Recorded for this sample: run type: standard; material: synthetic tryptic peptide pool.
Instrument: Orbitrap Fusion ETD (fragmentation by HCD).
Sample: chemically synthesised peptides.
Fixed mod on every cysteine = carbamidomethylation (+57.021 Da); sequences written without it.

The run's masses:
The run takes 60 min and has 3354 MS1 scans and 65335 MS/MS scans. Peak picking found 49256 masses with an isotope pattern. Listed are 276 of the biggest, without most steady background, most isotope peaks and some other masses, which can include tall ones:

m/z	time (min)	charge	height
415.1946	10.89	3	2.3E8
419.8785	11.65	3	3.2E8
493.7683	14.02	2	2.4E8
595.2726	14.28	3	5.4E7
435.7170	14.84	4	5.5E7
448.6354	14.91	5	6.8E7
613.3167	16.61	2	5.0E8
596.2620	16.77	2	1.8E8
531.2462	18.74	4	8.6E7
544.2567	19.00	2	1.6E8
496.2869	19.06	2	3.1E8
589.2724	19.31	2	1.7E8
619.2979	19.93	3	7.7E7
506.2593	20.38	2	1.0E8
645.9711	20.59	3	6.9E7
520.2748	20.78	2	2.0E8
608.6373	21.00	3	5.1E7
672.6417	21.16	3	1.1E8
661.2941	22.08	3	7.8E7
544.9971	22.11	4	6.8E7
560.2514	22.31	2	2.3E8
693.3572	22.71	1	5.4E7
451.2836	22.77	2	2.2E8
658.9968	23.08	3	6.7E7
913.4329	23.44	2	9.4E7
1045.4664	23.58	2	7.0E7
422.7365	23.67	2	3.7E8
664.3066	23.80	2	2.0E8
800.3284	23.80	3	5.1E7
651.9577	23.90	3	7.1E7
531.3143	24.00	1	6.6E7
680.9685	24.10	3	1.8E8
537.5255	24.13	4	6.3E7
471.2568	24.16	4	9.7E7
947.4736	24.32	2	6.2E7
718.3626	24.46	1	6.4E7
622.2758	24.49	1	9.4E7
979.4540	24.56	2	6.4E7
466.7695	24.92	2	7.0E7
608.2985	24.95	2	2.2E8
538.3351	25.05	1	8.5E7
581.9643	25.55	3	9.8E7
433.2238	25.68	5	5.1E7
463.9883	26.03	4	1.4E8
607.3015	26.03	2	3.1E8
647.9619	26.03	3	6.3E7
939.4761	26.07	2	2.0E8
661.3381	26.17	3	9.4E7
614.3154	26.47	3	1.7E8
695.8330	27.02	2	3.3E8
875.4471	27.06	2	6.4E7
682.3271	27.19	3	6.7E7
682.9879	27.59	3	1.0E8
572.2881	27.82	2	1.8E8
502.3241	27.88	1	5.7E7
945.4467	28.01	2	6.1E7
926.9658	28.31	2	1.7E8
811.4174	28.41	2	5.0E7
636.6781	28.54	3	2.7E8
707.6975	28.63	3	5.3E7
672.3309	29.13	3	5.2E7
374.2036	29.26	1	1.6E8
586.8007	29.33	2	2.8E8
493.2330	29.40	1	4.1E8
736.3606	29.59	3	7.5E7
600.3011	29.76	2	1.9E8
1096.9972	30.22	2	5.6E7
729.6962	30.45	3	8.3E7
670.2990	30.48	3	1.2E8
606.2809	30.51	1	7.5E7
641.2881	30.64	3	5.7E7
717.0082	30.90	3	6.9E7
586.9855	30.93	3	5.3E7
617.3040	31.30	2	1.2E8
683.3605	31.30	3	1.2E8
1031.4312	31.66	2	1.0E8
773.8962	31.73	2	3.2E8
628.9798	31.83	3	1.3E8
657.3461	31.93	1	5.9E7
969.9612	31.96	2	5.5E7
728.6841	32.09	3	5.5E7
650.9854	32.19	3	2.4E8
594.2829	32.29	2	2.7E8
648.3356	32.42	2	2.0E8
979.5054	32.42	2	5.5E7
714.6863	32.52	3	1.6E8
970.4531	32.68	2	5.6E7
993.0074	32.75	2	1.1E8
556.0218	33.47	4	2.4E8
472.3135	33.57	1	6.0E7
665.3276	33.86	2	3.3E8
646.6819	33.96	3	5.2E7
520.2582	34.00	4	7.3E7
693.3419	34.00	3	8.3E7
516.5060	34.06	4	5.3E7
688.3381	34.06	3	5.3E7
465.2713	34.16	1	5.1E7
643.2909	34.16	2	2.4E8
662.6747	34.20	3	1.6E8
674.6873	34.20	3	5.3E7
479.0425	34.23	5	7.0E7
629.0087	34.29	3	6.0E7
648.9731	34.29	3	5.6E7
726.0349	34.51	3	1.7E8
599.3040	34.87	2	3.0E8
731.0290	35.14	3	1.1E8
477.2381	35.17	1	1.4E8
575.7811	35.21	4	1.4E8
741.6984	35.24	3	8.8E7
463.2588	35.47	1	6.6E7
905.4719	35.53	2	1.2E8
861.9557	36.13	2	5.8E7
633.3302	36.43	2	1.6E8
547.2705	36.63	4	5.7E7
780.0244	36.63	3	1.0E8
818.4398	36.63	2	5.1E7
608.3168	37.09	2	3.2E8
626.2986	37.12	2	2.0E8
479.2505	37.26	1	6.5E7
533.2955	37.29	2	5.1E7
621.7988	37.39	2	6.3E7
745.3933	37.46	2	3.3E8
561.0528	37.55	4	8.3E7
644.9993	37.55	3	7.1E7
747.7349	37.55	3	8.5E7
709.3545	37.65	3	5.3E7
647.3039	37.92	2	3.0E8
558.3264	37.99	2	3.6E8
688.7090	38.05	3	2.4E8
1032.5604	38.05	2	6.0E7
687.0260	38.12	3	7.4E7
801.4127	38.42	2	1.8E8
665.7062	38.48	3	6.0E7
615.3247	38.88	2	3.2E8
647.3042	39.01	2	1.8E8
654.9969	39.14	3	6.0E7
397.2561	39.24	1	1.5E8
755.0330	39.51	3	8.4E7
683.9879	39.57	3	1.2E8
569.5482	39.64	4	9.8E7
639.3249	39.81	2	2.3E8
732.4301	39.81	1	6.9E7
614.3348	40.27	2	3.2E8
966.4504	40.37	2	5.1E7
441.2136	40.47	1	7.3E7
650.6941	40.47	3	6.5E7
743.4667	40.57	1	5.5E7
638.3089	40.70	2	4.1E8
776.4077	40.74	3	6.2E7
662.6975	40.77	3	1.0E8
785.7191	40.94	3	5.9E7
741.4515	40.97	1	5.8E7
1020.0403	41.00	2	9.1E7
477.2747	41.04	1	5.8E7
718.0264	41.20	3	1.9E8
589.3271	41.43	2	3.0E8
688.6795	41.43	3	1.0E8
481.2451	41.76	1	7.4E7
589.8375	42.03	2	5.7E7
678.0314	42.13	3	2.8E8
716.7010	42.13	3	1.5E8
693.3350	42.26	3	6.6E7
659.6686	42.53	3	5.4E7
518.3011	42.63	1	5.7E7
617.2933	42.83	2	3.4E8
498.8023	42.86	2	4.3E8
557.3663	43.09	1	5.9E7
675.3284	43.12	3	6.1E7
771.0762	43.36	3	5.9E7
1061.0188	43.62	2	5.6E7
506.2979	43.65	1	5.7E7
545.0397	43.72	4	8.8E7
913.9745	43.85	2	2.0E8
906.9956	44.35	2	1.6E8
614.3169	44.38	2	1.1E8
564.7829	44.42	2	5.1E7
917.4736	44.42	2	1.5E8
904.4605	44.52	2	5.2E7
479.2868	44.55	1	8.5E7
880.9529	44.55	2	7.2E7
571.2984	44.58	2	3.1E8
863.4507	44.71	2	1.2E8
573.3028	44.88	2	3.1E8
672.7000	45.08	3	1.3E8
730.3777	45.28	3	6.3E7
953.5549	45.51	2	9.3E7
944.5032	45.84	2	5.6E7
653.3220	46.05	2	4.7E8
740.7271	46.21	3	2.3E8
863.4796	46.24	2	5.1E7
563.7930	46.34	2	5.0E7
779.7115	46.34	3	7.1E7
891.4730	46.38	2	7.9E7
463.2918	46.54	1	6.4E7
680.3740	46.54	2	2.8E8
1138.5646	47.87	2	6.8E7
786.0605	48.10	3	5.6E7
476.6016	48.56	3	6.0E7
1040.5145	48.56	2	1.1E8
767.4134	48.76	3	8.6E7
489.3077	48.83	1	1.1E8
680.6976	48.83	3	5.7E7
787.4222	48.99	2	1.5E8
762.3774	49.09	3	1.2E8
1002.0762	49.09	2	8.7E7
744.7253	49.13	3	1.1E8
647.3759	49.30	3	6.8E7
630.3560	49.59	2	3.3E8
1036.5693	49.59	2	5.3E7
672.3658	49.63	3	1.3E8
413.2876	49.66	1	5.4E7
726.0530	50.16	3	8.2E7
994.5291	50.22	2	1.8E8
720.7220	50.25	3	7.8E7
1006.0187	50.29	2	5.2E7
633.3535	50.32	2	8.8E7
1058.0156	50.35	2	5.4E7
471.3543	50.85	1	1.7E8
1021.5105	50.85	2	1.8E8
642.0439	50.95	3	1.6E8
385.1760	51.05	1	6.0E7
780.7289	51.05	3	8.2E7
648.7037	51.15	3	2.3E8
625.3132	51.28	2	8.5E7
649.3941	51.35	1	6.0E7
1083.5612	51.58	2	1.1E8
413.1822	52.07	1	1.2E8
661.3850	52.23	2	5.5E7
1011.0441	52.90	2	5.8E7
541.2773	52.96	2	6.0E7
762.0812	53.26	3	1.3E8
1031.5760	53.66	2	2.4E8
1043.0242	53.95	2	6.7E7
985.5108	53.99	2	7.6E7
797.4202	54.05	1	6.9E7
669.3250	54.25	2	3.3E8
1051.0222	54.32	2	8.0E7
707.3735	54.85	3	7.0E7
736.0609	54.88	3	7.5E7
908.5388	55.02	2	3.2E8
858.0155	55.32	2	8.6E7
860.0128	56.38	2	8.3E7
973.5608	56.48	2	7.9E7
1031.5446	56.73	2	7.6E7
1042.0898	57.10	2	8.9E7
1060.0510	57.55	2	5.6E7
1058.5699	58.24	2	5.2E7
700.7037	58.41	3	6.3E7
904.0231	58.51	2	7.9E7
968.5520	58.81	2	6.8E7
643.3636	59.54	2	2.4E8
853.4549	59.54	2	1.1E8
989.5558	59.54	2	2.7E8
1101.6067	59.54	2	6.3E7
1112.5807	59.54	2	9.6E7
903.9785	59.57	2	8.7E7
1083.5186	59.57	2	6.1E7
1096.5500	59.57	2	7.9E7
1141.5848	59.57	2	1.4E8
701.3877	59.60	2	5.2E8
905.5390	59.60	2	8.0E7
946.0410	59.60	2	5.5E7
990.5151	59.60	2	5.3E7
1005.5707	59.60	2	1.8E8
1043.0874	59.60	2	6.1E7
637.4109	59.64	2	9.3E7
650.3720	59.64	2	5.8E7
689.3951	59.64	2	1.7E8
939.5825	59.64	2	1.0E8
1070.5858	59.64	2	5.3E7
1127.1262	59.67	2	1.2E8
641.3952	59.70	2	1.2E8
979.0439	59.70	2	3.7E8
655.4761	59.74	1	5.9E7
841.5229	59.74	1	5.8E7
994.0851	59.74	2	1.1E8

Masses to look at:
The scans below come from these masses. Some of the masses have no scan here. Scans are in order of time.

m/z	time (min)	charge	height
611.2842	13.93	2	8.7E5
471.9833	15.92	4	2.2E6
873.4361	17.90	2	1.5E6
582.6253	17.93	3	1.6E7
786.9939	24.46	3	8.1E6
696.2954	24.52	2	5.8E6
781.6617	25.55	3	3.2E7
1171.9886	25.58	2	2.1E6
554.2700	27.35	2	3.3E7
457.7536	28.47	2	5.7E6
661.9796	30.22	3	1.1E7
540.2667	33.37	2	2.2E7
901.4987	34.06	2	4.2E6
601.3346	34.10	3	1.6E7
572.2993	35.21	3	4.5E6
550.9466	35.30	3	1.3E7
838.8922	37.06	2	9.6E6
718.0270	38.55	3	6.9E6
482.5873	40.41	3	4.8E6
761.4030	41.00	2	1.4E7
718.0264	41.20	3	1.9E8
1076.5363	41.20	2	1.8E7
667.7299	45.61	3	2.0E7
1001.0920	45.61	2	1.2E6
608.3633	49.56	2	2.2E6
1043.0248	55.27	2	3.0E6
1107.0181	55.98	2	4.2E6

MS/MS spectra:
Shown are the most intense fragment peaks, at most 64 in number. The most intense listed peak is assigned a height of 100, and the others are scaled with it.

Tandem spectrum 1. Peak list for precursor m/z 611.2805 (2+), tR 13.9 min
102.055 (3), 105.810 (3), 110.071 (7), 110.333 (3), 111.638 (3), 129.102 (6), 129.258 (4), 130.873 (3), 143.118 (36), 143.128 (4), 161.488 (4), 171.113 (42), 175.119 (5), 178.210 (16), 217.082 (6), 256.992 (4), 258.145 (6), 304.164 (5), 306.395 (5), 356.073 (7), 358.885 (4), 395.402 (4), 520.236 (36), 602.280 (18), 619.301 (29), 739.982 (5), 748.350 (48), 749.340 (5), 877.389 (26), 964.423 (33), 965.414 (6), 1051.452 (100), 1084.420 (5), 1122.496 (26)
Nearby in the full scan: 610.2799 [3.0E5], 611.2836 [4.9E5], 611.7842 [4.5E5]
Fragment assignments:
y1: 175.119
y2: 304.164
y4: 520.236
y5: 619.301
y6: 748.350
y7: 877.389
y8: 964.423
y9: 1051.452
y10: 1122.496
b2: 171.113
b3: 258.145
a2: 143.118
precursor-H2O(2+): 602.280
internal-SE: 217.082
immonium E: 102.055
y8+i: 965.414
Assignment: VASSEEVSEER
Probability correct: 90%
Next best: n/a

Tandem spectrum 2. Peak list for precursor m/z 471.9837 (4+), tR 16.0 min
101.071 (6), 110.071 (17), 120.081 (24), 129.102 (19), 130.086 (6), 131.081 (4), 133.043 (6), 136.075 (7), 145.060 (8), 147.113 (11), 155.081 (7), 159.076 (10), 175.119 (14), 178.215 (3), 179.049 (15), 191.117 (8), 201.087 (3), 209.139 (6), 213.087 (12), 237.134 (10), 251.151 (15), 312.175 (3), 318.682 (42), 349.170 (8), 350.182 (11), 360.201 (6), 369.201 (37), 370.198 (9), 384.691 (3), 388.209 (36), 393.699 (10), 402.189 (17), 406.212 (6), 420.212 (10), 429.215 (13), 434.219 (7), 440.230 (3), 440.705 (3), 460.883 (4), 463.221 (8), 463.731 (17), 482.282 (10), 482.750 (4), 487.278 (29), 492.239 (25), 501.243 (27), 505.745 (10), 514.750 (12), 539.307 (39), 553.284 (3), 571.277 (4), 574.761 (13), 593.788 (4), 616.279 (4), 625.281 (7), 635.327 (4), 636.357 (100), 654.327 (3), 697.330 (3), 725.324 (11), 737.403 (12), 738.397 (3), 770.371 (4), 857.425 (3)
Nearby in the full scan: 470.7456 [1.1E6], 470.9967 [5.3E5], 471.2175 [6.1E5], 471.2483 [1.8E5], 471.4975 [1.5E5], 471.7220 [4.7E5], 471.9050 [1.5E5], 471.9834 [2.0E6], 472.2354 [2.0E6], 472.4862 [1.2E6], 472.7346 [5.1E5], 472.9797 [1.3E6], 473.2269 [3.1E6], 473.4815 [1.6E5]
Fragment assignments:
y1: 175.119
y2: 312.175
y3: 369.201
y4: 482.282
y5: 539.307
y6: 636.357
y6(2+): 318.682
y7: 737.403
y10(2+): 514.750
y12(2+): 593.788
b2: 251.151
b3: 388.209
b4: 487.278
b6(2+): 350.182
b7(2+): 393.699
b8: 857.425
b8(2+): 429.215
b10(2+): 501.243
b11(2+): 574.761
b12(2+): 625.281
y10-CH4SO(2+): 482.750
y10-H2O(2+): 505.745
b3-H2O: 370.198
b7-H2O(2+): 384.691
b8-H2O(2+): 420.212
b9-H2O(2+): 463.731
b10-H2O(2+): 492.239
b12-H2O(2+): 616.279
internal-SA-CO: 131.081
internal-SG: 145.060
internal-PG: 155.081
internal-SA: 159.076
internal-HV-CO: 209.139
internal-PD: 213.087
internal-HV: 237.134
immonium H: 110.071
y7+i: 738.397
Assignment: LHHVPDSASGM[Oxidation]TPGLGHR
Probability correct: 99%
Next best: n/a

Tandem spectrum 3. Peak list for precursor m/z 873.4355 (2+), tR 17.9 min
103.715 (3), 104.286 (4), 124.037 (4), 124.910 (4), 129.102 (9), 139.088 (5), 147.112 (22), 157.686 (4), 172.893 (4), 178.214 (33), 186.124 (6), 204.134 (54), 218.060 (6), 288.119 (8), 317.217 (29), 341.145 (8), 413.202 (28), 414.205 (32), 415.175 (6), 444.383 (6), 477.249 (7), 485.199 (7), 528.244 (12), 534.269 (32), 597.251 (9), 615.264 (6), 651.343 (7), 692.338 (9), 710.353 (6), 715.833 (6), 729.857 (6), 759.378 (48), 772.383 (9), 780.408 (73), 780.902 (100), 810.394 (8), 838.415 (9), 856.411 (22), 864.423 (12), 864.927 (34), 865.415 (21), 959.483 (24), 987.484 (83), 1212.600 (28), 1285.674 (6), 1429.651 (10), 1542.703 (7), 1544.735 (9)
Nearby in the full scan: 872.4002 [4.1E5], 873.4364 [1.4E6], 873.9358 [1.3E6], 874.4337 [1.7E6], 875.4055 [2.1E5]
Fragment assignments:
y1: 147.112
y2: 204.134
y3: 317.217
y4: 477.249
y5: 534.269
y7: 759.378
y14(2+): 729.857
b7: 772.383
b9: 987.484
b11: 1212.600
b13: 1429.651
b14: 1542.703
y1-H2O: 129.102
y2-H2O: 186.124
b3-H2O: 341.145
b5-H2O: 485.199
precursor-H2O(2+): 864.423
precursor-NH3(2+): 864.927
internal-GC: 218.060
precursor-NH3(2+)+i: 865.415
Assignment: TWASGIRSQPQGCLGK
Probability correct: 90%
Next best: n/a

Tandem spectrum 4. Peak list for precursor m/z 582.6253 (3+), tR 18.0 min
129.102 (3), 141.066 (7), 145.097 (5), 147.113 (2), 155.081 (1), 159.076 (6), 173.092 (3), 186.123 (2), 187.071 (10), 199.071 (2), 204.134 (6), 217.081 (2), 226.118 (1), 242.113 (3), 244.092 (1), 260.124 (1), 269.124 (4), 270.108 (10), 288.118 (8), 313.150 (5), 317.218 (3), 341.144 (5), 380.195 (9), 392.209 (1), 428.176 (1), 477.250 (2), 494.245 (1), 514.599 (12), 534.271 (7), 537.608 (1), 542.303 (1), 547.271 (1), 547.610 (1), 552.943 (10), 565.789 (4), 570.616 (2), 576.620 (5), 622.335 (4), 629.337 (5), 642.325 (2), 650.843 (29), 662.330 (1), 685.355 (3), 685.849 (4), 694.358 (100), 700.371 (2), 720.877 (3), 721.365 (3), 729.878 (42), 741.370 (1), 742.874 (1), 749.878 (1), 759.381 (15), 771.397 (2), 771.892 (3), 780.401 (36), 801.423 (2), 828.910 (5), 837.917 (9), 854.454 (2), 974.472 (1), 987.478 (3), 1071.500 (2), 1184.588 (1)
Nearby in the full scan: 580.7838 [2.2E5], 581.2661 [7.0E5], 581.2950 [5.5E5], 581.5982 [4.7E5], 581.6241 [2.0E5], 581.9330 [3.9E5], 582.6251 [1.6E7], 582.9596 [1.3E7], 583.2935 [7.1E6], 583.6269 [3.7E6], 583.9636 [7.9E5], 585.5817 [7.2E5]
The same neutral mass as scan 3, at another charge and at about the same time. The peaks in common include scan 3's y1, y2, y3, y4, y5 and y7.
Fragment assignments:
y1: 147.113
y2: 204.134
y3: 317.218
y4: 477.250
y5: 534.271
y6: 662.330
y7: 759.381
y7(2+): 380.195
y9: 974.472
y10(2+): 565.789
y11(2+): 622.335
y12(2+): 650.843
y13(2+): 694.358
y14(2+): 729.878
y1-H2O: 129.102
y2-H2O: 186.123
y12-NH3(2+): 642.325
y13-H2O(2+): 685.355
y13-NH3(2+): 685.849
y14-H2O(2+): 720.877
y14-NH3(2+): 721.365
precursor-H2O(3+): 576.620
internal-AS-H2O: 141.066
internal-AS: 159.076
internal-QP: 226.118
internal-SQP: 313.150
Assignment: TWASGIRSQPQGCLGK
Probability correct: 90%
Next best: n/a

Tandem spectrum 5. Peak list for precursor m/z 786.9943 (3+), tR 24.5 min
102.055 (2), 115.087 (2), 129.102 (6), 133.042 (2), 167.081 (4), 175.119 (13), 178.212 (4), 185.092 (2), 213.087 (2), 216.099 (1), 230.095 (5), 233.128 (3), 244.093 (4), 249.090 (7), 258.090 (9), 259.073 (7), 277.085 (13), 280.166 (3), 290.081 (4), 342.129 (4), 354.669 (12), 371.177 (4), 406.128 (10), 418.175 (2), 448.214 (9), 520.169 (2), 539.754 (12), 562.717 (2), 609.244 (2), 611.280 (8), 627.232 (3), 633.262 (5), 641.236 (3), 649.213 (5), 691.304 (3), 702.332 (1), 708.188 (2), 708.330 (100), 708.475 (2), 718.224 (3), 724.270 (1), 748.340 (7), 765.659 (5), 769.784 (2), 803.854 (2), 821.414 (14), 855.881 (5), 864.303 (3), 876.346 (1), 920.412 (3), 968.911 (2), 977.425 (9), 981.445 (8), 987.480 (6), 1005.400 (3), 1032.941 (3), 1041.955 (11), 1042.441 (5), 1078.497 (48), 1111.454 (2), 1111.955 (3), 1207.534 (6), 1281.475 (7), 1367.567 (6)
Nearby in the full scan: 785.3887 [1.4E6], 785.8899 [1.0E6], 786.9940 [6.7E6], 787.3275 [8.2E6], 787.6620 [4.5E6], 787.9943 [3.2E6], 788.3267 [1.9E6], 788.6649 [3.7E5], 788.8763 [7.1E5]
Fragment assignments:
y1: 175.119
y4: 448.214
y5: 611.280
y6: 708.330
y6(2+): 354.669
y7: 821.414
y8: 981.445
y9: 1078.497
y9(2+): 539.754
y10: 1207.534
y11: 1367.567
y12(2+): 748.340
y14(2+): 855.881
y15(2+): 920.412
y16(2+): 977.425
y17(2+): 1041.955
b2: 277.085
b3: 406.128
b4: 520.169
b5: 649.213
b7: 864.303
b10: 1281.475
b10(2+): 641.236
b12(2+): 769.784
y4-NH3(2+): 216.099
y6-NH3: 691.304
y13-NH3(2+): 803.854
y16-NH3(2+): 968.911
y17-H2O(2+): 1032.941
b2-CH4SO: 213.087
b2-H2O: 259.073
b3-CH4SO: 342.129
a2: 249.090
precursor-CH4SO(3+): 765.659
internal-PC-CO: 230.095
internal-EN: 244.093
internal-PC: 258.090
internal-CE: 290.081
internal-PCL: 371.177
internal-KCE: 418.175
immonium E: 102.055
immonium C(cam): 133.042
y17(2+)+i: 1042.441
Assignment: M[Oxidation]EENESQKCEPCLPYSADR
Probability correct: 99%
Next best: n/a

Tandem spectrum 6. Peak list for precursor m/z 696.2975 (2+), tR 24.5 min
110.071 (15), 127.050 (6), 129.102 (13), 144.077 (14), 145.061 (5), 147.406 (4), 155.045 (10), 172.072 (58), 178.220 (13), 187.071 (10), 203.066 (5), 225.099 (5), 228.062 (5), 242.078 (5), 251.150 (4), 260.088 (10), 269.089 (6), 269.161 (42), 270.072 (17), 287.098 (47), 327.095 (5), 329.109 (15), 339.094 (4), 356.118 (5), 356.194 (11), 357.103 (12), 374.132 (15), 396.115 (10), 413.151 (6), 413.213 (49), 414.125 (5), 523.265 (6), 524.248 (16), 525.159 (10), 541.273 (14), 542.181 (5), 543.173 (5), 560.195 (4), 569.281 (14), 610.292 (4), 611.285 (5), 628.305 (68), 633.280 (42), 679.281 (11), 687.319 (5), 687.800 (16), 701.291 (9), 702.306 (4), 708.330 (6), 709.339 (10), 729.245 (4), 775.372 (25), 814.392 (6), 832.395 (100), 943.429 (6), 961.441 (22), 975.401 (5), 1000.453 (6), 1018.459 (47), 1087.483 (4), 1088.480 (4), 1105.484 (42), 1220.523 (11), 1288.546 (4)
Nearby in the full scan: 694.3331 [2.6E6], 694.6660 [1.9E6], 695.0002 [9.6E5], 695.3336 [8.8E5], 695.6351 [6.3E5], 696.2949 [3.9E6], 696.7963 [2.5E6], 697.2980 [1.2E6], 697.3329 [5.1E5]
Fragment assignments:
y2: 269.161
y3: 356.194
y4: 413.213
y5: 541.273
y6: 628.305
y7: 775.372
y8: 832.395
y9: 961.441
y10: 1018.459
y11: 1105.484
y12: 1220.523
b2: 172.072
b3: 287.098
b4: 374.132
b6: 560.195
y2-H2O: 251.150
y5-H2O: 523.265
y5-NH3: 524.248
y6-H2O: 610.292
y8-H2O: 814.392
y9-H2O: 943.429
y10-H2O: 1000.453
y11-H2O: 1087.483
b2-NH3: 155.045
b3-H2O: 269.089
b3-NH3: 270.072
b4-H2O: 356.118
b4-NH3: 357.103
b5-NH3: 414.125
b6-H2O: 542.181
b6-NH3: 543.173
a2: 144.077
internal-SG-H2O: 127.050
internal-SG: 145.061
internal-GE: 187.071
internal-DS: 203.066
internal-SH: 225.099
internal-GDS-H2O: 242.078
internal-GDS: 260.088
immonium H: 110.071
y11-H2O+i: 1088.480
Assignment: NGDSGEGFSQGSHL
Probability correct: 99%
Next best: n/a

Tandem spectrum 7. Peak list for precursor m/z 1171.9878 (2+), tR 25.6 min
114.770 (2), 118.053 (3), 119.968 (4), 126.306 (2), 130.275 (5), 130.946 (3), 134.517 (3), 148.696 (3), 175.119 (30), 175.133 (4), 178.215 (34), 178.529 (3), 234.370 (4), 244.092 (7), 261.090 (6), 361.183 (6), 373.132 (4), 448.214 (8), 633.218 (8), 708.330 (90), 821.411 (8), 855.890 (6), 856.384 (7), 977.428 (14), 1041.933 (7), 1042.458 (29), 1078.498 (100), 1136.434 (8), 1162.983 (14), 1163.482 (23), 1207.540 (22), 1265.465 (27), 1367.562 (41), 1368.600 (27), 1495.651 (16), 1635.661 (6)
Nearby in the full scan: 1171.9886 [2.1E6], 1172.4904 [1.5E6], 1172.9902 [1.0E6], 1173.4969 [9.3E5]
Against scan 5, this peptide measures about 16.00 Da lighter. Recurring here: that scan's y6, y7, y9, y10, y11, y14(2+), y16(2+) and y17(2+). Moved by the same mass: that scan's b2 to 261.090, b5 to 633.218, b10 to 1265.465.
Fragment assignments:
y1: 175.119
y3: 361.183
y4: 448.214
y6: 708.330
y7: 821.411
y9: 1078.498
y10: 1207.540
y11: 1367.562
y12: 1495.651
y14(2+): 855.890
y16(2+): 977.428
y17(2+): 1041.933
b2: 261.090
b5: 633.218
b9: 1136.434
b10: 1265.465
b13: 1635.661
precursor-H2O(2+): 1162.983
precursor-NH3(2+): 1163.482
internal-EN: 244.092
internal-EEN: 373.132
y14(2+)+i: 856.384
Assignment: MEENESQKCEPCLPYSADR
Probability correct: 99%
Next best: n/a

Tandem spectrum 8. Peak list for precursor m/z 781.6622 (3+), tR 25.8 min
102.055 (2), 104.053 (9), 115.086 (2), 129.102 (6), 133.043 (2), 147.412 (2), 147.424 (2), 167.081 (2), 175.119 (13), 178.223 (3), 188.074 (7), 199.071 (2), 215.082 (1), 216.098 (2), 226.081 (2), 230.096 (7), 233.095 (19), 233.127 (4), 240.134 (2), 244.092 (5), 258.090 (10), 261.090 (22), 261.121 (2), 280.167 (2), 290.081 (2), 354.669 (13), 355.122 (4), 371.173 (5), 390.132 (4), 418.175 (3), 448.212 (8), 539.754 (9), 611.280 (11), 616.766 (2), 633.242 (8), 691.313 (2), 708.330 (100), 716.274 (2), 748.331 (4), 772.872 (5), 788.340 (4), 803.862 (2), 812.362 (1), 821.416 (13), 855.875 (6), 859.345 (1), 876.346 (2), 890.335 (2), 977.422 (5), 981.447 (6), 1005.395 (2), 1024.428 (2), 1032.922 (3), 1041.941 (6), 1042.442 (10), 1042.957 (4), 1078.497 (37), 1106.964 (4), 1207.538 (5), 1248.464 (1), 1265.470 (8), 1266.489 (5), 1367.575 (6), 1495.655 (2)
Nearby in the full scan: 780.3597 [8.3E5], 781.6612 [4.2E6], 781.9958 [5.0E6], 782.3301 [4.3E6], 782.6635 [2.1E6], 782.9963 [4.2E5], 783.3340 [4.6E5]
The same neutral mass as scan 7, at another charge and at about the same time. Shared peaks include scan 7's y7, y9, y10, y11, y12, y14(2+), y16(2+) and y17(2+).
Fragment assignments:
y1: 175.119
y4: 448.212
y5: 611.280
y6: 708.330
y6(2+): 354.669
y7: 821.416
y8: 981.447
y9: 1078.497
y9(2+): 539.754
y10: 1207.538
y11: 1367.575
y12: 1495.655
y12(2+): 748.331
y13(2+): 812.362
y14(2+): 855.875
y16(2+): 977.422
y17(2+): 1041.941
b2: 261.090
b3: 390.132
b10: 1265.470
y4-NH3(2+): 216.098
y6-NH3: 691.313
y13-NH3(2+): 803.862
y17-H2O(2+): 1032.922
b10-NH3: 1248.464
a2: 233.095
internal-EN-H2O: 226.081
internal-PC-CO: 230.096
internal-PY-CO: 233.127
internal-EN: 244.092
internal-PC: 258.090
internal-PY: 261.121
internal-CE: 290.081
internal-PCL: 371.173
internal-KCE: 418.175
immonium E: 102.055
immonium M: 104.053
immonium C(cam): 133.043
y17(2+)+i: 1042.442
y17(2+)+2i: 1042.957
b10+i: 1266.489
Assignment: MEENESQKCEPCLPYSADR
Probability correct: 99%
Next best: n/a

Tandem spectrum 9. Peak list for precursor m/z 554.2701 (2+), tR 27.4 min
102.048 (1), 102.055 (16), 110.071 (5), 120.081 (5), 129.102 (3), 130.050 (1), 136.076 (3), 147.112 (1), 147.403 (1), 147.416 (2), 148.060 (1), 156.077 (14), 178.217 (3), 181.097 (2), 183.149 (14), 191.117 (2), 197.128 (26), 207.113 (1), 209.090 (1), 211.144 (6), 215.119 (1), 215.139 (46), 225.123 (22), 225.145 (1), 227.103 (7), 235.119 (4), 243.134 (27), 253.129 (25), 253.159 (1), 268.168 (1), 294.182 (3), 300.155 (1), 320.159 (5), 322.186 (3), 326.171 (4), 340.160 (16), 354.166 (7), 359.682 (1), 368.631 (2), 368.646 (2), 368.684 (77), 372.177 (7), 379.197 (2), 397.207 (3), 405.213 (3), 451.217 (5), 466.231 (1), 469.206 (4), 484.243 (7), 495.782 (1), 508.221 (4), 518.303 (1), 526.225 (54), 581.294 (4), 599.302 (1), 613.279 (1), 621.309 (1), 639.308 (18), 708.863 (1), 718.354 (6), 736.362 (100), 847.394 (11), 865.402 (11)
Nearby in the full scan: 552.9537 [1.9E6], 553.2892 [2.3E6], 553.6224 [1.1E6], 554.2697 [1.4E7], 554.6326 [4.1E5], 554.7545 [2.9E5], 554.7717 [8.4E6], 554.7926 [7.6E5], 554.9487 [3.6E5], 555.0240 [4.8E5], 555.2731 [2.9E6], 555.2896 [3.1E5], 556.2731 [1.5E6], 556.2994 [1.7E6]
Fragment assignments:
y1: 156.077
y2: 253.129
y3: 340.160
y4: 469.206
y5: 526.225
y6: 639.308
y6(2+): 320.159
y7: 736.362
y7(2+): 368.684
y8: 865.402
b2: 243.134
b3: 372.177
y2-H2O: 235.119
y7-H2O: 718.354
y7-H2O(2+): 359.682
y8-H2O: 847.394
b2-H2O: 225.123
b3-H2O: 354.166
b4-H2O: 451.217
a1: 102.055
a2: 215.139
internal-PL-CO: 183.149
internal-EP-H2O: 209.090
internal-PL: 211.144
internal-EP: 227.103
internal-PLG: 268.168
internal-LGE: 300.155
internal-EPLG: 397.207
internal-PLGES: 484.243
internal-PLGESP: 581.294
immonium H: 110.071
Assignment: ELEPLGESPH
Probability correct: 99%
Next best: n/a

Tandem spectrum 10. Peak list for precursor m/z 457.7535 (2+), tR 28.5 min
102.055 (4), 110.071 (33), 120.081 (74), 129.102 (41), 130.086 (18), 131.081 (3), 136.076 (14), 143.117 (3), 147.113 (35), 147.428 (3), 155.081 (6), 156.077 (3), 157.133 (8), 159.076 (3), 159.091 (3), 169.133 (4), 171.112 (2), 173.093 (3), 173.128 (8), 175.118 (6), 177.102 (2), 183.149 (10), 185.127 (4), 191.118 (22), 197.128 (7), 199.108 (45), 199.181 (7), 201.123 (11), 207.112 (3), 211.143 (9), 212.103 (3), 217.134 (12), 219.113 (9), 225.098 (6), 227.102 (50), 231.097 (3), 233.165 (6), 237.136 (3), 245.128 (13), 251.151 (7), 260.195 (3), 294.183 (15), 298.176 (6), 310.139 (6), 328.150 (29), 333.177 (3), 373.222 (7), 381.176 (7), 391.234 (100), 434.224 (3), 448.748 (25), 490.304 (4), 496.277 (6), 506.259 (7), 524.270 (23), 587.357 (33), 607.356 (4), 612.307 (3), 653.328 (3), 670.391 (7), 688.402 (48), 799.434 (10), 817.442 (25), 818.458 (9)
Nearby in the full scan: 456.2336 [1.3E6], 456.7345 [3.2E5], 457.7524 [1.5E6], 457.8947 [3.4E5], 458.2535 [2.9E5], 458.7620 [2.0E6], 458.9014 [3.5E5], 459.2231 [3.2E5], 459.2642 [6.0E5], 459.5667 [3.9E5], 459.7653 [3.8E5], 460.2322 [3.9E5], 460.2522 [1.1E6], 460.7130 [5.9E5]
Fragment assignments:
y1: 147.113
y2: 294.183
y3: 391.234
y4: 490.304
y5: 587.357
y6: 688.402
y7: 817.442
b2: 227.102
b3: 328.150
b5: 524.270
y1-H2O: 129.102
y1-NH3: 130.086
y3-H2O: 373.222
y6-H2O: 670.391
y7-H2O: 799.434
b3-H2O: 310.139
b5-H2O: 506.259
a2: 199.108
a5: 496.277
precursor-H2O(2+): 448.748
internal-PV-CO: 169.133
internal-PV: 197.128
internal-PF-CO: 217.134
internal-ET: 231.097
internal-PF: 245.128
internal-TPV: 298.176
immonium E: 102.055
immonium F: 120.081
y7+i: 818.458
Assignment: PETPVPFK
Probability correct: 99%
Next best: n/a

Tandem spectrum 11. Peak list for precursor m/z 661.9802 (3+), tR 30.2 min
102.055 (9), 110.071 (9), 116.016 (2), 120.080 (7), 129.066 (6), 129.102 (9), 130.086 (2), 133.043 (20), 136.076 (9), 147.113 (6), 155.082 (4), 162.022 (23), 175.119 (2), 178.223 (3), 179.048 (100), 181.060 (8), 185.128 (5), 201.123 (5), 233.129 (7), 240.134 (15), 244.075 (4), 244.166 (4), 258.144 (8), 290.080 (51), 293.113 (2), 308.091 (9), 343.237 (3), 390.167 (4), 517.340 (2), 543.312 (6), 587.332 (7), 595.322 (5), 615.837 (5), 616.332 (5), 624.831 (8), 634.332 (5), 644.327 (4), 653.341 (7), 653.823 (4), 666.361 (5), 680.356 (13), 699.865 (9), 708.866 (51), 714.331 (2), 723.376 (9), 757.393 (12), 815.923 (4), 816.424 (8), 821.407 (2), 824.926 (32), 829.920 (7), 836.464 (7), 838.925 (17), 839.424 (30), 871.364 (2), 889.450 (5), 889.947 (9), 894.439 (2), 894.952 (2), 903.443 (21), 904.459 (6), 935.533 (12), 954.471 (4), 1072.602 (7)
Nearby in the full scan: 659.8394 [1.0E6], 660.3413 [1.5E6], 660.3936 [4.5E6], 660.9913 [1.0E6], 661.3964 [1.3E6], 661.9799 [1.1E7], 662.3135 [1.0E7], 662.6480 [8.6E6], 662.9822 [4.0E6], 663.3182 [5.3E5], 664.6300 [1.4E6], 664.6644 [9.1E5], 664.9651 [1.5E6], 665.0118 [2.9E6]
Fragment assignments:
y1: 179.048
y2: 308.091
b3: 258.144
b6: 595.322
b7: 723.376
b8: 836.464
b9: 935.533
b10: 1072.602
b12(2+): 615.837
b13(2+): 680.356
b14(2+): 708.866
b15(2+): 757.393
b16(2+): 838.925
b17(2+): 903.443
y2-H2O: 290.080
b3-H2O: 240.134
b14-H2O(2+): 699.865
b16-H2O(2+): 829.920
b17-H2O(2+): 894.439
internal-GP: 155.082
internal-SL: 201.123
internal-YE: 293.113
internal-PYE: 390.167
immonium E: 102.055
immonium H: 110.071
immonium C(cam): 133.043
immonium Y: 136.076
b12(2+)+i: 616.332
b16(2+)+i: 839.424
b17-H2O(2+)+i: 894.952
Assignment: GSLISHQLVHTGEGPYEC
Probability correct: 99%
Next best: n/a

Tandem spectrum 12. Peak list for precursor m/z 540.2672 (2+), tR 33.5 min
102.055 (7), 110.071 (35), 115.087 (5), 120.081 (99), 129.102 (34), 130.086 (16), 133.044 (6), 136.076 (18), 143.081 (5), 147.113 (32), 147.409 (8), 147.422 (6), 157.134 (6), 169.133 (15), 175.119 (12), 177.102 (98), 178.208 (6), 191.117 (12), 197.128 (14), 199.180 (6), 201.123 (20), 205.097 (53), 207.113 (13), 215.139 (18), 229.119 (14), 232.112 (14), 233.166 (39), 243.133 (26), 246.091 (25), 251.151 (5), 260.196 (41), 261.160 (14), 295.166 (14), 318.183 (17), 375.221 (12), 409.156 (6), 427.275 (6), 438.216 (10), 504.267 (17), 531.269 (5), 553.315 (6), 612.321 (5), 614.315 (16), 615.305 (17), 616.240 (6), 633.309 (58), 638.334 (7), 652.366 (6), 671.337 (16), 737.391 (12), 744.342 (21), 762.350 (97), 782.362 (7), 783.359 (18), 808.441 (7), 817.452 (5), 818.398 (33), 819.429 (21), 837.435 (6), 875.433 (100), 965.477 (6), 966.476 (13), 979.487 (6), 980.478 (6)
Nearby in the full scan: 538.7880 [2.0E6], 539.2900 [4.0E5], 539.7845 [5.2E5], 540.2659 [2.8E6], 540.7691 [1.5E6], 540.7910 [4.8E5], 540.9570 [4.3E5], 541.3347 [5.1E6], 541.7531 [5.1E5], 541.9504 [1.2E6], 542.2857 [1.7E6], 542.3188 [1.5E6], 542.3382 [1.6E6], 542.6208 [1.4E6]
Fragment assignments:
y1: 147.113
y2: 260.196
y3: 375.221
y4: 504.267
y5: 633.309
y6: 762.350
y7: 875.433
y7(2+): 438.216
b2: 205.097
b3: 318.183
y1-H2O: 129.102
y1-NH3: 130.086
y6-H2O: 744.342
a2: 177.102
internal-DL-CO: 201.123
internal-LE-CO: 215.139
internal-DL: 229.119
internal-FL-CO: 233.166
internal-LE: 243.133
internal-FL: 261.160
immonium E: 102.055
immonium F: 120.081
Assignment: GFLEEEDLK
Probability correct: 99%
Next best: n/a

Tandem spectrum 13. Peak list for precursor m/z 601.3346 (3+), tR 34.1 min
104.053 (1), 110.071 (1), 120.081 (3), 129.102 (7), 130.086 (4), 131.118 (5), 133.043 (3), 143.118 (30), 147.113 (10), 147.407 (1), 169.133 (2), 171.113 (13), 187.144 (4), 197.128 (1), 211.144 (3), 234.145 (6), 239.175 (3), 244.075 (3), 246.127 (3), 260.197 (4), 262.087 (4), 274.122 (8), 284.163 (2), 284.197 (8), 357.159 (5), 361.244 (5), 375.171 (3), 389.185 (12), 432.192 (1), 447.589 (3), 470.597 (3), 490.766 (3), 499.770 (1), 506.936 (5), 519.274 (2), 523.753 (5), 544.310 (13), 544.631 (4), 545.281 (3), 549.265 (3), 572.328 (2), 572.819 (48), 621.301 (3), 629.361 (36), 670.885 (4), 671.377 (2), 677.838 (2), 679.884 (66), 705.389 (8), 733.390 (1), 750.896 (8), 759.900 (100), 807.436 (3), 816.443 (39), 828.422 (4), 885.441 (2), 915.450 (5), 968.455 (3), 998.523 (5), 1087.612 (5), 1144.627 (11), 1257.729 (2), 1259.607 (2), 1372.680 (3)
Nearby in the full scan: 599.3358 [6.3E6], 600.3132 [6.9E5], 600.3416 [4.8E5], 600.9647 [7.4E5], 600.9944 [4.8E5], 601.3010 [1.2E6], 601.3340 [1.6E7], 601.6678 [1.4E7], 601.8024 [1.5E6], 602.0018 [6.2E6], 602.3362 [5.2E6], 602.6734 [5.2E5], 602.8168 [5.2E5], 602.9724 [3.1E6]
Fragment assignments:
y1: 147.113
y2: 260.197
y3: 361.244
y10: 1087.612
y10(2+): 544.310
y11: 1144.627
y11(2+): 572.819
y12(2+): 629.361
y13(2+): 679.884
y14(2+): 759.900
y14(3+): 506.936
y15(2+): 816.443
y15(3+): 544.631
b2: 171.113
b3: 284.197
b5: 545.281
y1-H2O: 129.102
y1-NH3: 130.086
y5-NH3: 572.328
y13-H2O(2+): 670.885
y13-NH3(2+): 671.377
y14-H2O(2+): 750.896
y15-H2O(2+): 807.436
a2: 143.118
internal-CT-H2O: 244.075
internal-IC-CO: 246.127
internal-CT: 262.087
internal-IC: 274.122
internal-ICT-H2O: 357.159
internal-ICT: 375.171
internal-CTIG: 432.192
immonium C(cam): 133.043
Assignment: GIICTIGPASRSVETLK
Probability correct: 99%
Next best: n/a

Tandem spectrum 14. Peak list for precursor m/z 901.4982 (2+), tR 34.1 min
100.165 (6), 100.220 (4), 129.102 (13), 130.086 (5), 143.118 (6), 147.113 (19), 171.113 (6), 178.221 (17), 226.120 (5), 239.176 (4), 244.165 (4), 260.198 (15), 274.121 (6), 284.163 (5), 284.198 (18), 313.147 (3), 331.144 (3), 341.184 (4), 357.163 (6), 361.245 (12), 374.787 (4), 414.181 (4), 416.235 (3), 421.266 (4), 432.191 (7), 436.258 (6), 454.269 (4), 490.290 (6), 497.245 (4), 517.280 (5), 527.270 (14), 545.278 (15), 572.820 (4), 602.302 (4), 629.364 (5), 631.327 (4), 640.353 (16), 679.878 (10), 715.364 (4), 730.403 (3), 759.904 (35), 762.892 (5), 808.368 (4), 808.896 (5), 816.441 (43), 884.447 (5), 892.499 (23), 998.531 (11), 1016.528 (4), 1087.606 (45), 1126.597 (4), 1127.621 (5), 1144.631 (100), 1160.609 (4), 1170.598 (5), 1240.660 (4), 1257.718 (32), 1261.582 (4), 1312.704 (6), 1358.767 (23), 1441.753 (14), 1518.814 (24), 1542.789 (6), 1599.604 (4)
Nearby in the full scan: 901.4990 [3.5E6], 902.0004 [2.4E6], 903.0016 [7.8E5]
The same neutral mass as scan 13, in a different charge state and at about the same time. The peaks in common include scan 13's y3, y10, y11, y11(2+), y12(2+), y13(2+), y14(2+) and y15(2+).
Fragment assignments:
y1: 147.113
y2: 260.198
y3: 361.245
y4: 490.290
y10: 1087.606
y11: 1144.631
y11(2+): 572.820
y12: 1257.718
y12(2+): 629.364
y13: 1358.767
y13(2+): 679.878
y14: 1518.814
y14(2+): 759.904
y15(2+): 816.441
b2: 171.113
b3: 284.198
b5: 545.278
b11: 1126.597
b13: 1312.704
b14: 1441.753
b15: 1542.789
y1-H2O: 129.102
y1-NH3: 130.086
y11-NH3: 1127.621
b5-H2O: 527.270
b6-H2O: 640.353
b15-H2O(2+): 762.892
a2: 143.118
a5: 517.280
precursor-H2O(2+): 892.499
internal-GPA: 226.120
internal-IC: 274.121
internal-GPAS: 313.147
internal-CTIG: 432.191
Assignment: GIICTIGPASRSVETLK
Probability correct: 99%
Next best: n/a

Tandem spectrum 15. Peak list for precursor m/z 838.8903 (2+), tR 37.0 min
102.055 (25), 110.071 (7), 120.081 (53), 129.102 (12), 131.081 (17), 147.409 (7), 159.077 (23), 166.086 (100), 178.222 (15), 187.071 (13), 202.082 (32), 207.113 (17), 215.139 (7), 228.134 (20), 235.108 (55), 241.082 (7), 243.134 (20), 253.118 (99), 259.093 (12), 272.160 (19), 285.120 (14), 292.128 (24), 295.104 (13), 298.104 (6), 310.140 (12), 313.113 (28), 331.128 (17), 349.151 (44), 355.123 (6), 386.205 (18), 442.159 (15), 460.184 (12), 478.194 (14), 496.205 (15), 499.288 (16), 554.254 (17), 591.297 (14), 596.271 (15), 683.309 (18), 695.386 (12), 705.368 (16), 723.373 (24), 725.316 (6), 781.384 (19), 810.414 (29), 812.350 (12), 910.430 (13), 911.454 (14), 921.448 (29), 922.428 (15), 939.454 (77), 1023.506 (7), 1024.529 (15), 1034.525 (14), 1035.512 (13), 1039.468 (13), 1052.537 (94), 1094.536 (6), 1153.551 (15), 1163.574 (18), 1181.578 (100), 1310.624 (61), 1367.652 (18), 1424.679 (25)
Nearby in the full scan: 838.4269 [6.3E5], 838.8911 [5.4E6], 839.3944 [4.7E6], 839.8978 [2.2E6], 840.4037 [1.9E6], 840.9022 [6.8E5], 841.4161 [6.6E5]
Fragment assignments:
y1: 166.086
y2: 253.118
y3: 310.140
y5: 496.205
b2: 159.077
b3: 272.160
b4: 386.205
b5: 499.288
b7: 723.373
b8: 810.414
b9: 939.454
b10: 1052.537
b11: 1181.578
b11(2+): 591.297
b12: 1310.624
b13: 1367.652
b14: 1424.679
y2-H2O: 235.108
y3-H2O: 292.128
y4-H2O: 349.151
y5-H2O: 478.194
b7-H2O: 705.368
b9-H2O: 921.448
b9-NH3: 922.428
b10-H2O: 1034.525
b10-NH3: 1035.512
b11-H2O: 1163.574
a2: 131.081
a7: 695.386
a9: 911.454
internal-EG: 187.071
internal-GGS: 202.082
internal-EL-CO: 215.139
internal-LN: 228.134
internal-EE-H2O: 241.082
internal-EL: 243.134
internal-EE: 259.093
internal-EGGS: 331.128
immonium E: 102.055
immonium H: 110.071
immonium F: 120.081
Assignment: SALNLSHSELEEGGSF
Probability correct: 99%
Next best: n/a

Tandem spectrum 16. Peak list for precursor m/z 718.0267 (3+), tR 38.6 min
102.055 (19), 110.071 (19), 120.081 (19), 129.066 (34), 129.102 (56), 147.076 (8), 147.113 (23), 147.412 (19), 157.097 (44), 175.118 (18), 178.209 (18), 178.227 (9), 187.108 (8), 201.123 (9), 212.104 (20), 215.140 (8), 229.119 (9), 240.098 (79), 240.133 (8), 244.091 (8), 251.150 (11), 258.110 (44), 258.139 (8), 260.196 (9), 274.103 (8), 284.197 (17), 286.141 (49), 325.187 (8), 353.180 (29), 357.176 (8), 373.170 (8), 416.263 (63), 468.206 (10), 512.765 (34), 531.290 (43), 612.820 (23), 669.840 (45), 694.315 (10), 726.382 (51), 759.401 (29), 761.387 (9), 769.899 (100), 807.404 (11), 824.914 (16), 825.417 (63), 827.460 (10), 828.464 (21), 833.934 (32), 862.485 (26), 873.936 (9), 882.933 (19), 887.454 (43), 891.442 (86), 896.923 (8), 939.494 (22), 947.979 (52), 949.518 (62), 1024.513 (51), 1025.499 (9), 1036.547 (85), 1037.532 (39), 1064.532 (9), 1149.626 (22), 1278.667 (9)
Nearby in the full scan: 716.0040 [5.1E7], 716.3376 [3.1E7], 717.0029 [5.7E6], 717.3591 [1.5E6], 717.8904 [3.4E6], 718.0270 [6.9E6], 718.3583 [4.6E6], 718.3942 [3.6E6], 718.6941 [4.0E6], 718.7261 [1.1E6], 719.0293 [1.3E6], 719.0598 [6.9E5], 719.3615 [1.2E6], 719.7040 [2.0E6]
Fragment assignments:
y1: 175.118
y4: 416.263
y5: 531.290
y7: 759.401
y8: 887.454
y9: 1024.513
y9(2+): 512.765
y11(2+): 612.820
y12(2+): 669.840
y13(2+): 726.382
y14(2+): 769.899
y15(2+): 833.934
y16(2+): 891.442
y17(2+): 947.979
b2: 258.110
y14-NH3(2+): 761.387
y15-H2O(2+): 824.914
y15-NH3(2+): 825.417
y16-NH3(2+): 882.933
b2-H2O: 240.098
b3-H2O: 353.180
b4-H2O: 468.206
a1: 102.055
internal-GA: 129.066
internal-SL: 201.123
internal-LD: 229.119
internal-DQ: 244.091
internal-LH: 251.150
internal-QLD: 357.176
immonium H: 110.071
y9+i: 1025.499
Assignment: EQLDQSLNSLHQEVDGALR
Probability correct: 99%
Next best: n/a

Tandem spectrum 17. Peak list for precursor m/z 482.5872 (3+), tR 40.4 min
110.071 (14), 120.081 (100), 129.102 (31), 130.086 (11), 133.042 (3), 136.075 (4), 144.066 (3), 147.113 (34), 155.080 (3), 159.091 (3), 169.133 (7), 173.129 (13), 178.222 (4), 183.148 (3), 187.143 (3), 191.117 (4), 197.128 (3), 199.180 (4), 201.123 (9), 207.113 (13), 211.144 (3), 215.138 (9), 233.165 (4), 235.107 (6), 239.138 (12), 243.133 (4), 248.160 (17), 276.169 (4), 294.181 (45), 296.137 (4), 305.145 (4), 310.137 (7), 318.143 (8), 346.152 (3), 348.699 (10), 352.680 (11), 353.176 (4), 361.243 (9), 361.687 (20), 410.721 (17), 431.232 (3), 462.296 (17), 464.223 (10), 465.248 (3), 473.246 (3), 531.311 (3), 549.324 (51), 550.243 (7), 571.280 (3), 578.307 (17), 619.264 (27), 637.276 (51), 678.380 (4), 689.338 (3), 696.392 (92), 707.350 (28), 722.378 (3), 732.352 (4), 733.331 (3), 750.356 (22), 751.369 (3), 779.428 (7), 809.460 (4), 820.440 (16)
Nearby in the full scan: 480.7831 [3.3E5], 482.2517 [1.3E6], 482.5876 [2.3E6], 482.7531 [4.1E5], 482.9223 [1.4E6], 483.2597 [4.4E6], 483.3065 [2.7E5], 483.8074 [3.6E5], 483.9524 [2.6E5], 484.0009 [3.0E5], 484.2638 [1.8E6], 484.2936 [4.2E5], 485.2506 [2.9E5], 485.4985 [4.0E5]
Fragment assignments:
y1: 147.113
y2: 248.160
y3: 361.243
y4: 462.296
y5: 549.324
y6: 696.392
y6(2+): 348.699
b3: 346.152
b5: 550.243
b6: 637.276
b7: 750.356
y1-H2O: 129.102
y1-NH3: 130.086
y5-H2O: 531.311
y6-H2O: 678.380
b6-H2O: 619.264
b6-H2O(2+): 310.137
b7-H2O: 732.352
b7-NH3: 733.331
a1: 133.042
internal-SI-CO: 173.129
internal-TL-CO: 187.143
internal-TL-H2O: 197.128
internal-SI: 201.123
internal-FS-CO: 207.113
internal-TL: 215.138
internal-FS: 235.107
immonium F: 120.081
b7+i: 751.369
Assignment: CGKGFSIFSTLTK
Probability correct: 99%
Next best: n/a

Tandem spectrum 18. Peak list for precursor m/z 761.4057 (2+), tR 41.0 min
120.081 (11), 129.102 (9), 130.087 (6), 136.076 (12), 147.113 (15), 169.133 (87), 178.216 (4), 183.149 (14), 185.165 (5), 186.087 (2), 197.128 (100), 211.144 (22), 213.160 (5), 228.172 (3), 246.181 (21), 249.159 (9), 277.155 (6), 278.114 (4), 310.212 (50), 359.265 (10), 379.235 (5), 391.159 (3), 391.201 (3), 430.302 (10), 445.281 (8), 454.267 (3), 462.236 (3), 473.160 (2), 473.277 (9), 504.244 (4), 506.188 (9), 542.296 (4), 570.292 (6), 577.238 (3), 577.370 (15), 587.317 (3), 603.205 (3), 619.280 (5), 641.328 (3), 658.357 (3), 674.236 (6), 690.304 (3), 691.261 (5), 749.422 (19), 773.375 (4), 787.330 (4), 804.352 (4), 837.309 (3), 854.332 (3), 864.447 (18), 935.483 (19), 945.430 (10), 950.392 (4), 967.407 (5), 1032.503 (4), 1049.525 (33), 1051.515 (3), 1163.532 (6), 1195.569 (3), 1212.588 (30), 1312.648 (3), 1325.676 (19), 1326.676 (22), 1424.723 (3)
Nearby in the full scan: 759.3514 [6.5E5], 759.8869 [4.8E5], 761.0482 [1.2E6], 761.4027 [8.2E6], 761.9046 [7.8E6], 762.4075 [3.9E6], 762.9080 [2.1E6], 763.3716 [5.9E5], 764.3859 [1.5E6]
Fragment assignments:
y8: 864.447
y9: 935.483
y10: 1049.525
y11: 1212.588
b2: 211.144
b3: 310.212
b4: 473.277
b5: 587.317
b6: 658.357
y10-NH3: 1032.503
y11-NH3: 1195.569
b5-NH3: 570.292
b6-NH3: 641.328
a2: 183.149
a4: 445.281
immonium Y: 136.076
Assignment: LPVYNAEVVAAYRG
Probability correct: 90%
Next best: n/a

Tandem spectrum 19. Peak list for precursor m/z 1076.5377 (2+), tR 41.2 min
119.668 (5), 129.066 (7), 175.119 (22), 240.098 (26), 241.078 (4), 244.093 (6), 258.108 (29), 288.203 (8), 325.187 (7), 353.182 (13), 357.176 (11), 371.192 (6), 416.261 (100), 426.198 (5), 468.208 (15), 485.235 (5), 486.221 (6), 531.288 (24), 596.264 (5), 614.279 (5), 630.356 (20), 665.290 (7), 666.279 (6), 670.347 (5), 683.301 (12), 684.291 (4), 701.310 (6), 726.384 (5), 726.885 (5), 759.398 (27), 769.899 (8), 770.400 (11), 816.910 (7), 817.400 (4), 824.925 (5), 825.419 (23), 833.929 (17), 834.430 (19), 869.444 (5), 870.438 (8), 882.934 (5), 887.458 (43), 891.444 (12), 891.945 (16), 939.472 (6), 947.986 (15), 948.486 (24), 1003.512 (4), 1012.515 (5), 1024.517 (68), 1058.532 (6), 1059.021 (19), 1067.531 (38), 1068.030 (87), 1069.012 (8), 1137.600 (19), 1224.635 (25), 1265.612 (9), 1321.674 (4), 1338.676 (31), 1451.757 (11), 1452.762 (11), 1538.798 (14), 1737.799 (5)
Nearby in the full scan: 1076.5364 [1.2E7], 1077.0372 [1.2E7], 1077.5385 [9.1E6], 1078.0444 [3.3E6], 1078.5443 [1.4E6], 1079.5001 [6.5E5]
The same neutral mass as scan 16, at another charge, but 3 min later. Recurring here: scan 16's y7, y8, y9, y13(2+), y14(2+), y15(2+), y16(2+) and y17(2+).
Fragment assignments:
y1: 175.119
y2: 288.203
y4: 416.261
y5: 531.288
y6: 630.356
y7: 759.398
y8: 887.458
y9: 1024.517
y10: 1137.600
y11: 1224.635
y12: 1338.676
y13: 1451.757
y13(2+): 726.384
y14: 1538.798
y14(2+): 769.899
y15(2+): 833.929
y16(2+): 891.444
y17(2+): 947.986
b2: 258.108
b3: 371.192
b4: 486.221
b5: 614.279
b6: 701.310
b11: 1265.612
y8-H2O: 869.444
y8-NH3: 870.438
y15-H2O(2+): 824.925
y15-NH3(2+): 825.419
y16-NH3(2+): 882.934
y17-NH3(2+): 939.472
b2-H2O: 240.098
b3-H2O: 353.182
b4-H2O: 468.208
b5-H2O: 596.264
b6-H2O: 683.301
precursor-H2O(2+): 1067.531
precursor-NH3(2+): 1068.030
internal-GA: 129.066
internal-DQ: 244.093
internal-QLD: 357.176
internal-QLDQ: 485.235
y13(2+)+i: 726.885
y14(2+)+i: 770.400
y15(2+)+i: 834.430
y16(2+)+i: 891.945
y17(2+)+i: 948.486
y13+i: 1452.762
Assignment: EQLDQSLNSLHQEVDGALR
Probability correct: 99%
Next best: n/a

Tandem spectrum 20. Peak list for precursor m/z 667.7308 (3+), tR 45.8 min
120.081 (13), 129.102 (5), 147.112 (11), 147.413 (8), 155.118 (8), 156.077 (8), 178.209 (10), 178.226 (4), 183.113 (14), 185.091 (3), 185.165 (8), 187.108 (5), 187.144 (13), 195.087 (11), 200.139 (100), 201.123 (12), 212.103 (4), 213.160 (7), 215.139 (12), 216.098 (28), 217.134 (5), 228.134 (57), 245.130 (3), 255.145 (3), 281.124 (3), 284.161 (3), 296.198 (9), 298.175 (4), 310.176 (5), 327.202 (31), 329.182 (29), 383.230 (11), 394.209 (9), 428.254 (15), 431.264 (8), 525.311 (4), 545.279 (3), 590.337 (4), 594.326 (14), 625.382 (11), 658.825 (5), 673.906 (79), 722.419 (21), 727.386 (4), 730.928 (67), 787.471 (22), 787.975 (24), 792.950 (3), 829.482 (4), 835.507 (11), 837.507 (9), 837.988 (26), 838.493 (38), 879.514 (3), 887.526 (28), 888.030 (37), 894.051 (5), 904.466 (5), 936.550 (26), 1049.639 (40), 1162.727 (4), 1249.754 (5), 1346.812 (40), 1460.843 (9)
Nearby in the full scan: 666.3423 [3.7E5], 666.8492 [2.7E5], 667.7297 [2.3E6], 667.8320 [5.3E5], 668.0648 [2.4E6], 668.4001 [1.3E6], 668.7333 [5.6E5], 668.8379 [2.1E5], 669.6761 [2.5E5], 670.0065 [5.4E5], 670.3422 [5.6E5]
Fragment assignments:
y1: 147.112
y4: 431.264
y5: 594.326
y6: 722.419
y7: 835.507
y8: 936.550
y9: 1049.639
y10: 1162.727
y11: 1249.754
y11(2+): 625.382
y12: 1346.812
y12(2+): 673.906
y13: 1460.843
y13(2+): 730.928
y14(2+): 787.471
y15(2+): 837.988
y16(2+): 887.526
b2: 228.134
b3: 327.202
b4: 428.254
y1-H2O: 129.102
y15-NH3(2+): 829.482
b3-NH3: 310.176
a2: 200.139
internal-VT-H2O: 183.113
internal-PS: 185.091
internal-LV-CO: 185.165
internal-TI-CO: 187.144
internal-VT: 201.123
internal-NP: 212.103
internal-LV: 213.160
internal-TI: 215.139
internal-PSI: 298.175
internal-TIN: 329.182
y14(2+)+i: 787.975
y15(2+)+i: 838.493
y16(2+)+i: 888.030
Assignment: NLVTINPSIITLKYGNLK
Probability correct: 99%
Next best: n/a

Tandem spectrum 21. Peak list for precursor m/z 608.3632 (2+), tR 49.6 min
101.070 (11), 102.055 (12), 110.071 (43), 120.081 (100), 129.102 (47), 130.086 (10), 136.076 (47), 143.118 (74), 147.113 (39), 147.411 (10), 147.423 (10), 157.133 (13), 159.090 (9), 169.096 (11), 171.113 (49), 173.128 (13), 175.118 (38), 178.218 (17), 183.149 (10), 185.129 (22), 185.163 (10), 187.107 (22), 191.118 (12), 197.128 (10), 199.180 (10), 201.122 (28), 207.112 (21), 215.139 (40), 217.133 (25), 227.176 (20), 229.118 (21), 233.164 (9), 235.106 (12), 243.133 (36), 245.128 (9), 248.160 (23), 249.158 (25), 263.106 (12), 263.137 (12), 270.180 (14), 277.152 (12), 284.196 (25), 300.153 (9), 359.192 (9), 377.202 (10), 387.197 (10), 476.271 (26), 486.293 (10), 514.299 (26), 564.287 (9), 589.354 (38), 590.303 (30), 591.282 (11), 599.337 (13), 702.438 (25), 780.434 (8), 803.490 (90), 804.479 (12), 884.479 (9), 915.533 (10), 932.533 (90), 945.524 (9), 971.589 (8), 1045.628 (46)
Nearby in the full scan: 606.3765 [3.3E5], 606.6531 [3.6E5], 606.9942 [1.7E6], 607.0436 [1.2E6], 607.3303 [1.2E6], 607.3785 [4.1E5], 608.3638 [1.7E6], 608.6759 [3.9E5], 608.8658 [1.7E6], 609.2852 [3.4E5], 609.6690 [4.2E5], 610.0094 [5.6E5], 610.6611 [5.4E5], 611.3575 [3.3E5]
Fragment assignments:
y1: 147.113
y2: 248.160
y3: 377.202
y4: 476.271
y5: 589.354
y6: 702.438
y7: 803.490
y8: 932.533
b2: 171.113
b3: 284.196
y1-H2O: 129.102
y1-NH3: 130.086
y3-H2O: 359.192
a2: 143.118
internal-TI-H2O: 197.128
internal-IL-CO: 199.180
internal-VE-CO: 201.122
internal-TI: 215.139
internal-IL: 227.176
internal-VE: 229.118
internal-LE: 243.133
immonium E: 102.055
Assignment: GILETILVETK
Probability correct: 99%
Next best: n/a

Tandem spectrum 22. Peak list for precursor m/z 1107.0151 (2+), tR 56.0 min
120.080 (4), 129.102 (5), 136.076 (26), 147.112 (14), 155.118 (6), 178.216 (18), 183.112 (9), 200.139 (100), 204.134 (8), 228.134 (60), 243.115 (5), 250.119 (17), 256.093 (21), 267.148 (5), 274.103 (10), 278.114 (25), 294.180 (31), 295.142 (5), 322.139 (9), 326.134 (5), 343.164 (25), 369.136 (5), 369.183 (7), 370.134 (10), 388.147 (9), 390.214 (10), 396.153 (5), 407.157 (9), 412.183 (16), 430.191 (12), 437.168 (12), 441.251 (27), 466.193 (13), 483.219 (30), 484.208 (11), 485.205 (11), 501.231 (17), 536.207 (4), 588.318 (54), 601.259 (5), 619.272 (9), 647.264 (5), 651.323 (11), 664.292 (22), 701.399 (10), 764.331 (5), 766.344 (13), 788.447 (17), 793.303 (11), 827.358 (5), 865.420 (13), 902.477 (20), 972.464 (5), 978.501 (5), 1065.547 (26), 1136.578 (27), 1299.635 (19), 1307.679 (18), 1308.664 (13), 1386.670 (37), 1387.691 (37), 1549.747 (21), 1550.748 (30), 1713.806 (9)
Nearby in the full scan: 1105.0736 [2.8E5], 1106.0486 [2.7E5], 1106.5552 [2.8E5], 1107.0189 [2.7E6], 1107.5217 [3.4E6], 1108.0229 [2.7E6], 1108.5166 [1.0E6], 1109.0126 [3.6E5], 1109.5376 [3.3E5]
Fragment assignments:
y1: 147.112
y2: 294.180
y3: 441.251
y4: 588.318
y5: 701.399
y6: 788.447
y7: 902.477
y8: 1065.547
y9: 1136.578
y10: 1299.635
y11: 1386.670
y12: 1549.747
b2: 228.134
b3: 343.164
b4: 430.191
b5: 501.231
b6: 664.292
b7: 827.358
y1-H2O: 129.102
b3-NH3: 326.134
b4-H2O: 412.183
b5-H2O: 483.219
b5-NH3: 484.208
b6-NH3: 647.264
a2: 200.139
internal-YN-CO: 250.119
internal-DSA-H2O: 256.093
internal-FF-CO: 267.148
internal-DSA: 274.103
internal-YN: 278.114
internal-FF: 295.142
internal-SAY: 322.139
internal-DSAY: 437.168
internal-SAYY: 485.205
immonium F: 120.080
immonium Y: 136.076
y11+i: 1387.691
y12+i: 1550.748
Assignment: NIDSAYYSYAYNSIFFFK
Probability correct: 99%
Next best: n/a

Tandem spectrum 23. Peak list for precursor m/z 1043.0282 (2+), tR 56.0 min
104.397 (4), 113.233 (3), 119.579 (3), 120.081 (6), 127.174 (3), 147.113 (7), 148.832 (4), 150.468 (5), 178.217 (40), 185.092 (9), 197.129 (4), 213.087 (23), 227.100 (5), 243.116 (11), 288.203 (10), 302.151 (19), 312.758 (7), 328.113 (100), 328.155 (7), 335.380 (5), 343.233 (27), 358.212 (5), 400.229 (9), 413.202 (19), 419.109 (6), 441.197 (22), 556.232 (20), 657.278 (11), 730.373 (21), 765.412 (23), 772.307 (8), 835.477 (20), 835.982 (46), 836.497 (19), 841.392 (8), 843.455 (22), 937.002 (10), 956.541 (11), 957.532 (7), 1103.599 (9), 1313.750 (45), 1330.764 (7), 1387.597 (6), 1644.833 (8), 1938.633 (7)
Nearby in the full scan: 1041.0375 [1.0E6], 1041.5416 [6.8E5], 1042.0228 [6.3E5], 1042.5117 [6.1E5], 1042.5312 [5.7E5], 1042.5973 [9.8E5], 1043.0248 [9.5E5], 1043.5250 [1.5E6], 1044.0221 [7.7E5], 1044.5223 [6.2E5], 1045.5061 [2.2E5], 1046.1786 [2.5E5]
Fragment assignments:
y1: 147.113
y3: 343.233
y7: 730.373
y8: 843.455
y9: 956.541
y10: 1103.599
y12: 1313.750
y14(2+): 765.412
y15: 1644.833
b2: 213.087
b3: 328.113
b4: 441.197
b5: 556.232
b6: 657.278
b7: 772.307
a2: 185.092
a4: 413.202
internal-PV: 197.129
internal-PLF: 358.212
immonium F: 120.081
y9+i: 957.532
Assignment: DPDIDTDPLFLLGDSQPVK
Probability correct: 99%
Next best: n/a

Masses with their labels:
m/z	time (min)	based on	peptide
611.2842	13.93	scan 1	VASSEEVSEER
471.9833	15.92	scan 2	LHHVPDSASGM[Oxidation]TPGLGHR
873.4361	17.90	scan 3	TWASGIRSQPQGCLGK
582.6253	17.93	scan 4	TWASGIRSQPQGCLGK
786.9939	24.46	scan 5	M[Oxidation]EENESQKCEPCLPYSADR
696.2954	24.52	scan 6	NGDSGEGFSQGSHL
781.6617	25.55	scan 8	MEENESQKCEPCLPYSADR
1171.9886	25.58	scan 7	MEENESQKCEPCLPYSADR
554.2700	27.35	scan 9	ELEPLGESPH
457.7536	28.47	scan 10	PETPVPFK
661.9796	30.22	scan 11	GSLISHQLVHTGEGPYEC
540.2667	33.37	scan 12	GFLEEEDLK
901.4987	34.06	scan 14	GIICTIGPASRSVETLK
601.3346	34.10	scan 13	GIICTIGPASRSVETLK
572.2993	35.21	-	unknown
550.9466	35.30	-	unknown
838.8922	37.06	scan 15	SALNLSHSELEEGGSF
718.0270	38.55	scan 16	EQLDQSLNSLHQEVDGALR
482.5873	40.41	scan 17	CGKGFSIFSTLTK
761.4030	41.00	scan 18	LPVYNAEVVAAYRG
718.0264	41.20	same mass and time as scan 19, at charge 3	EQLDQSLNSLHQEVDGALR
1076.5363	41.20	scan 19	EQLDQSLNSLHQEVDGALR
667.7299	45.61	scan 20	NLVTINPSIITLKYGNLK
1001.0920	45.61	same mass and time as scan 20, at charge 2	NLVTINPSIITLKYGNLK
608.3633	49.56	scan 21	GILETILVETK
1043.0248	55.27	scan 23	DPDIDTDPLFLLGDSQPVK
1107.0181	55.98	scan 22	NIDSAYYSYAYNSIFFFK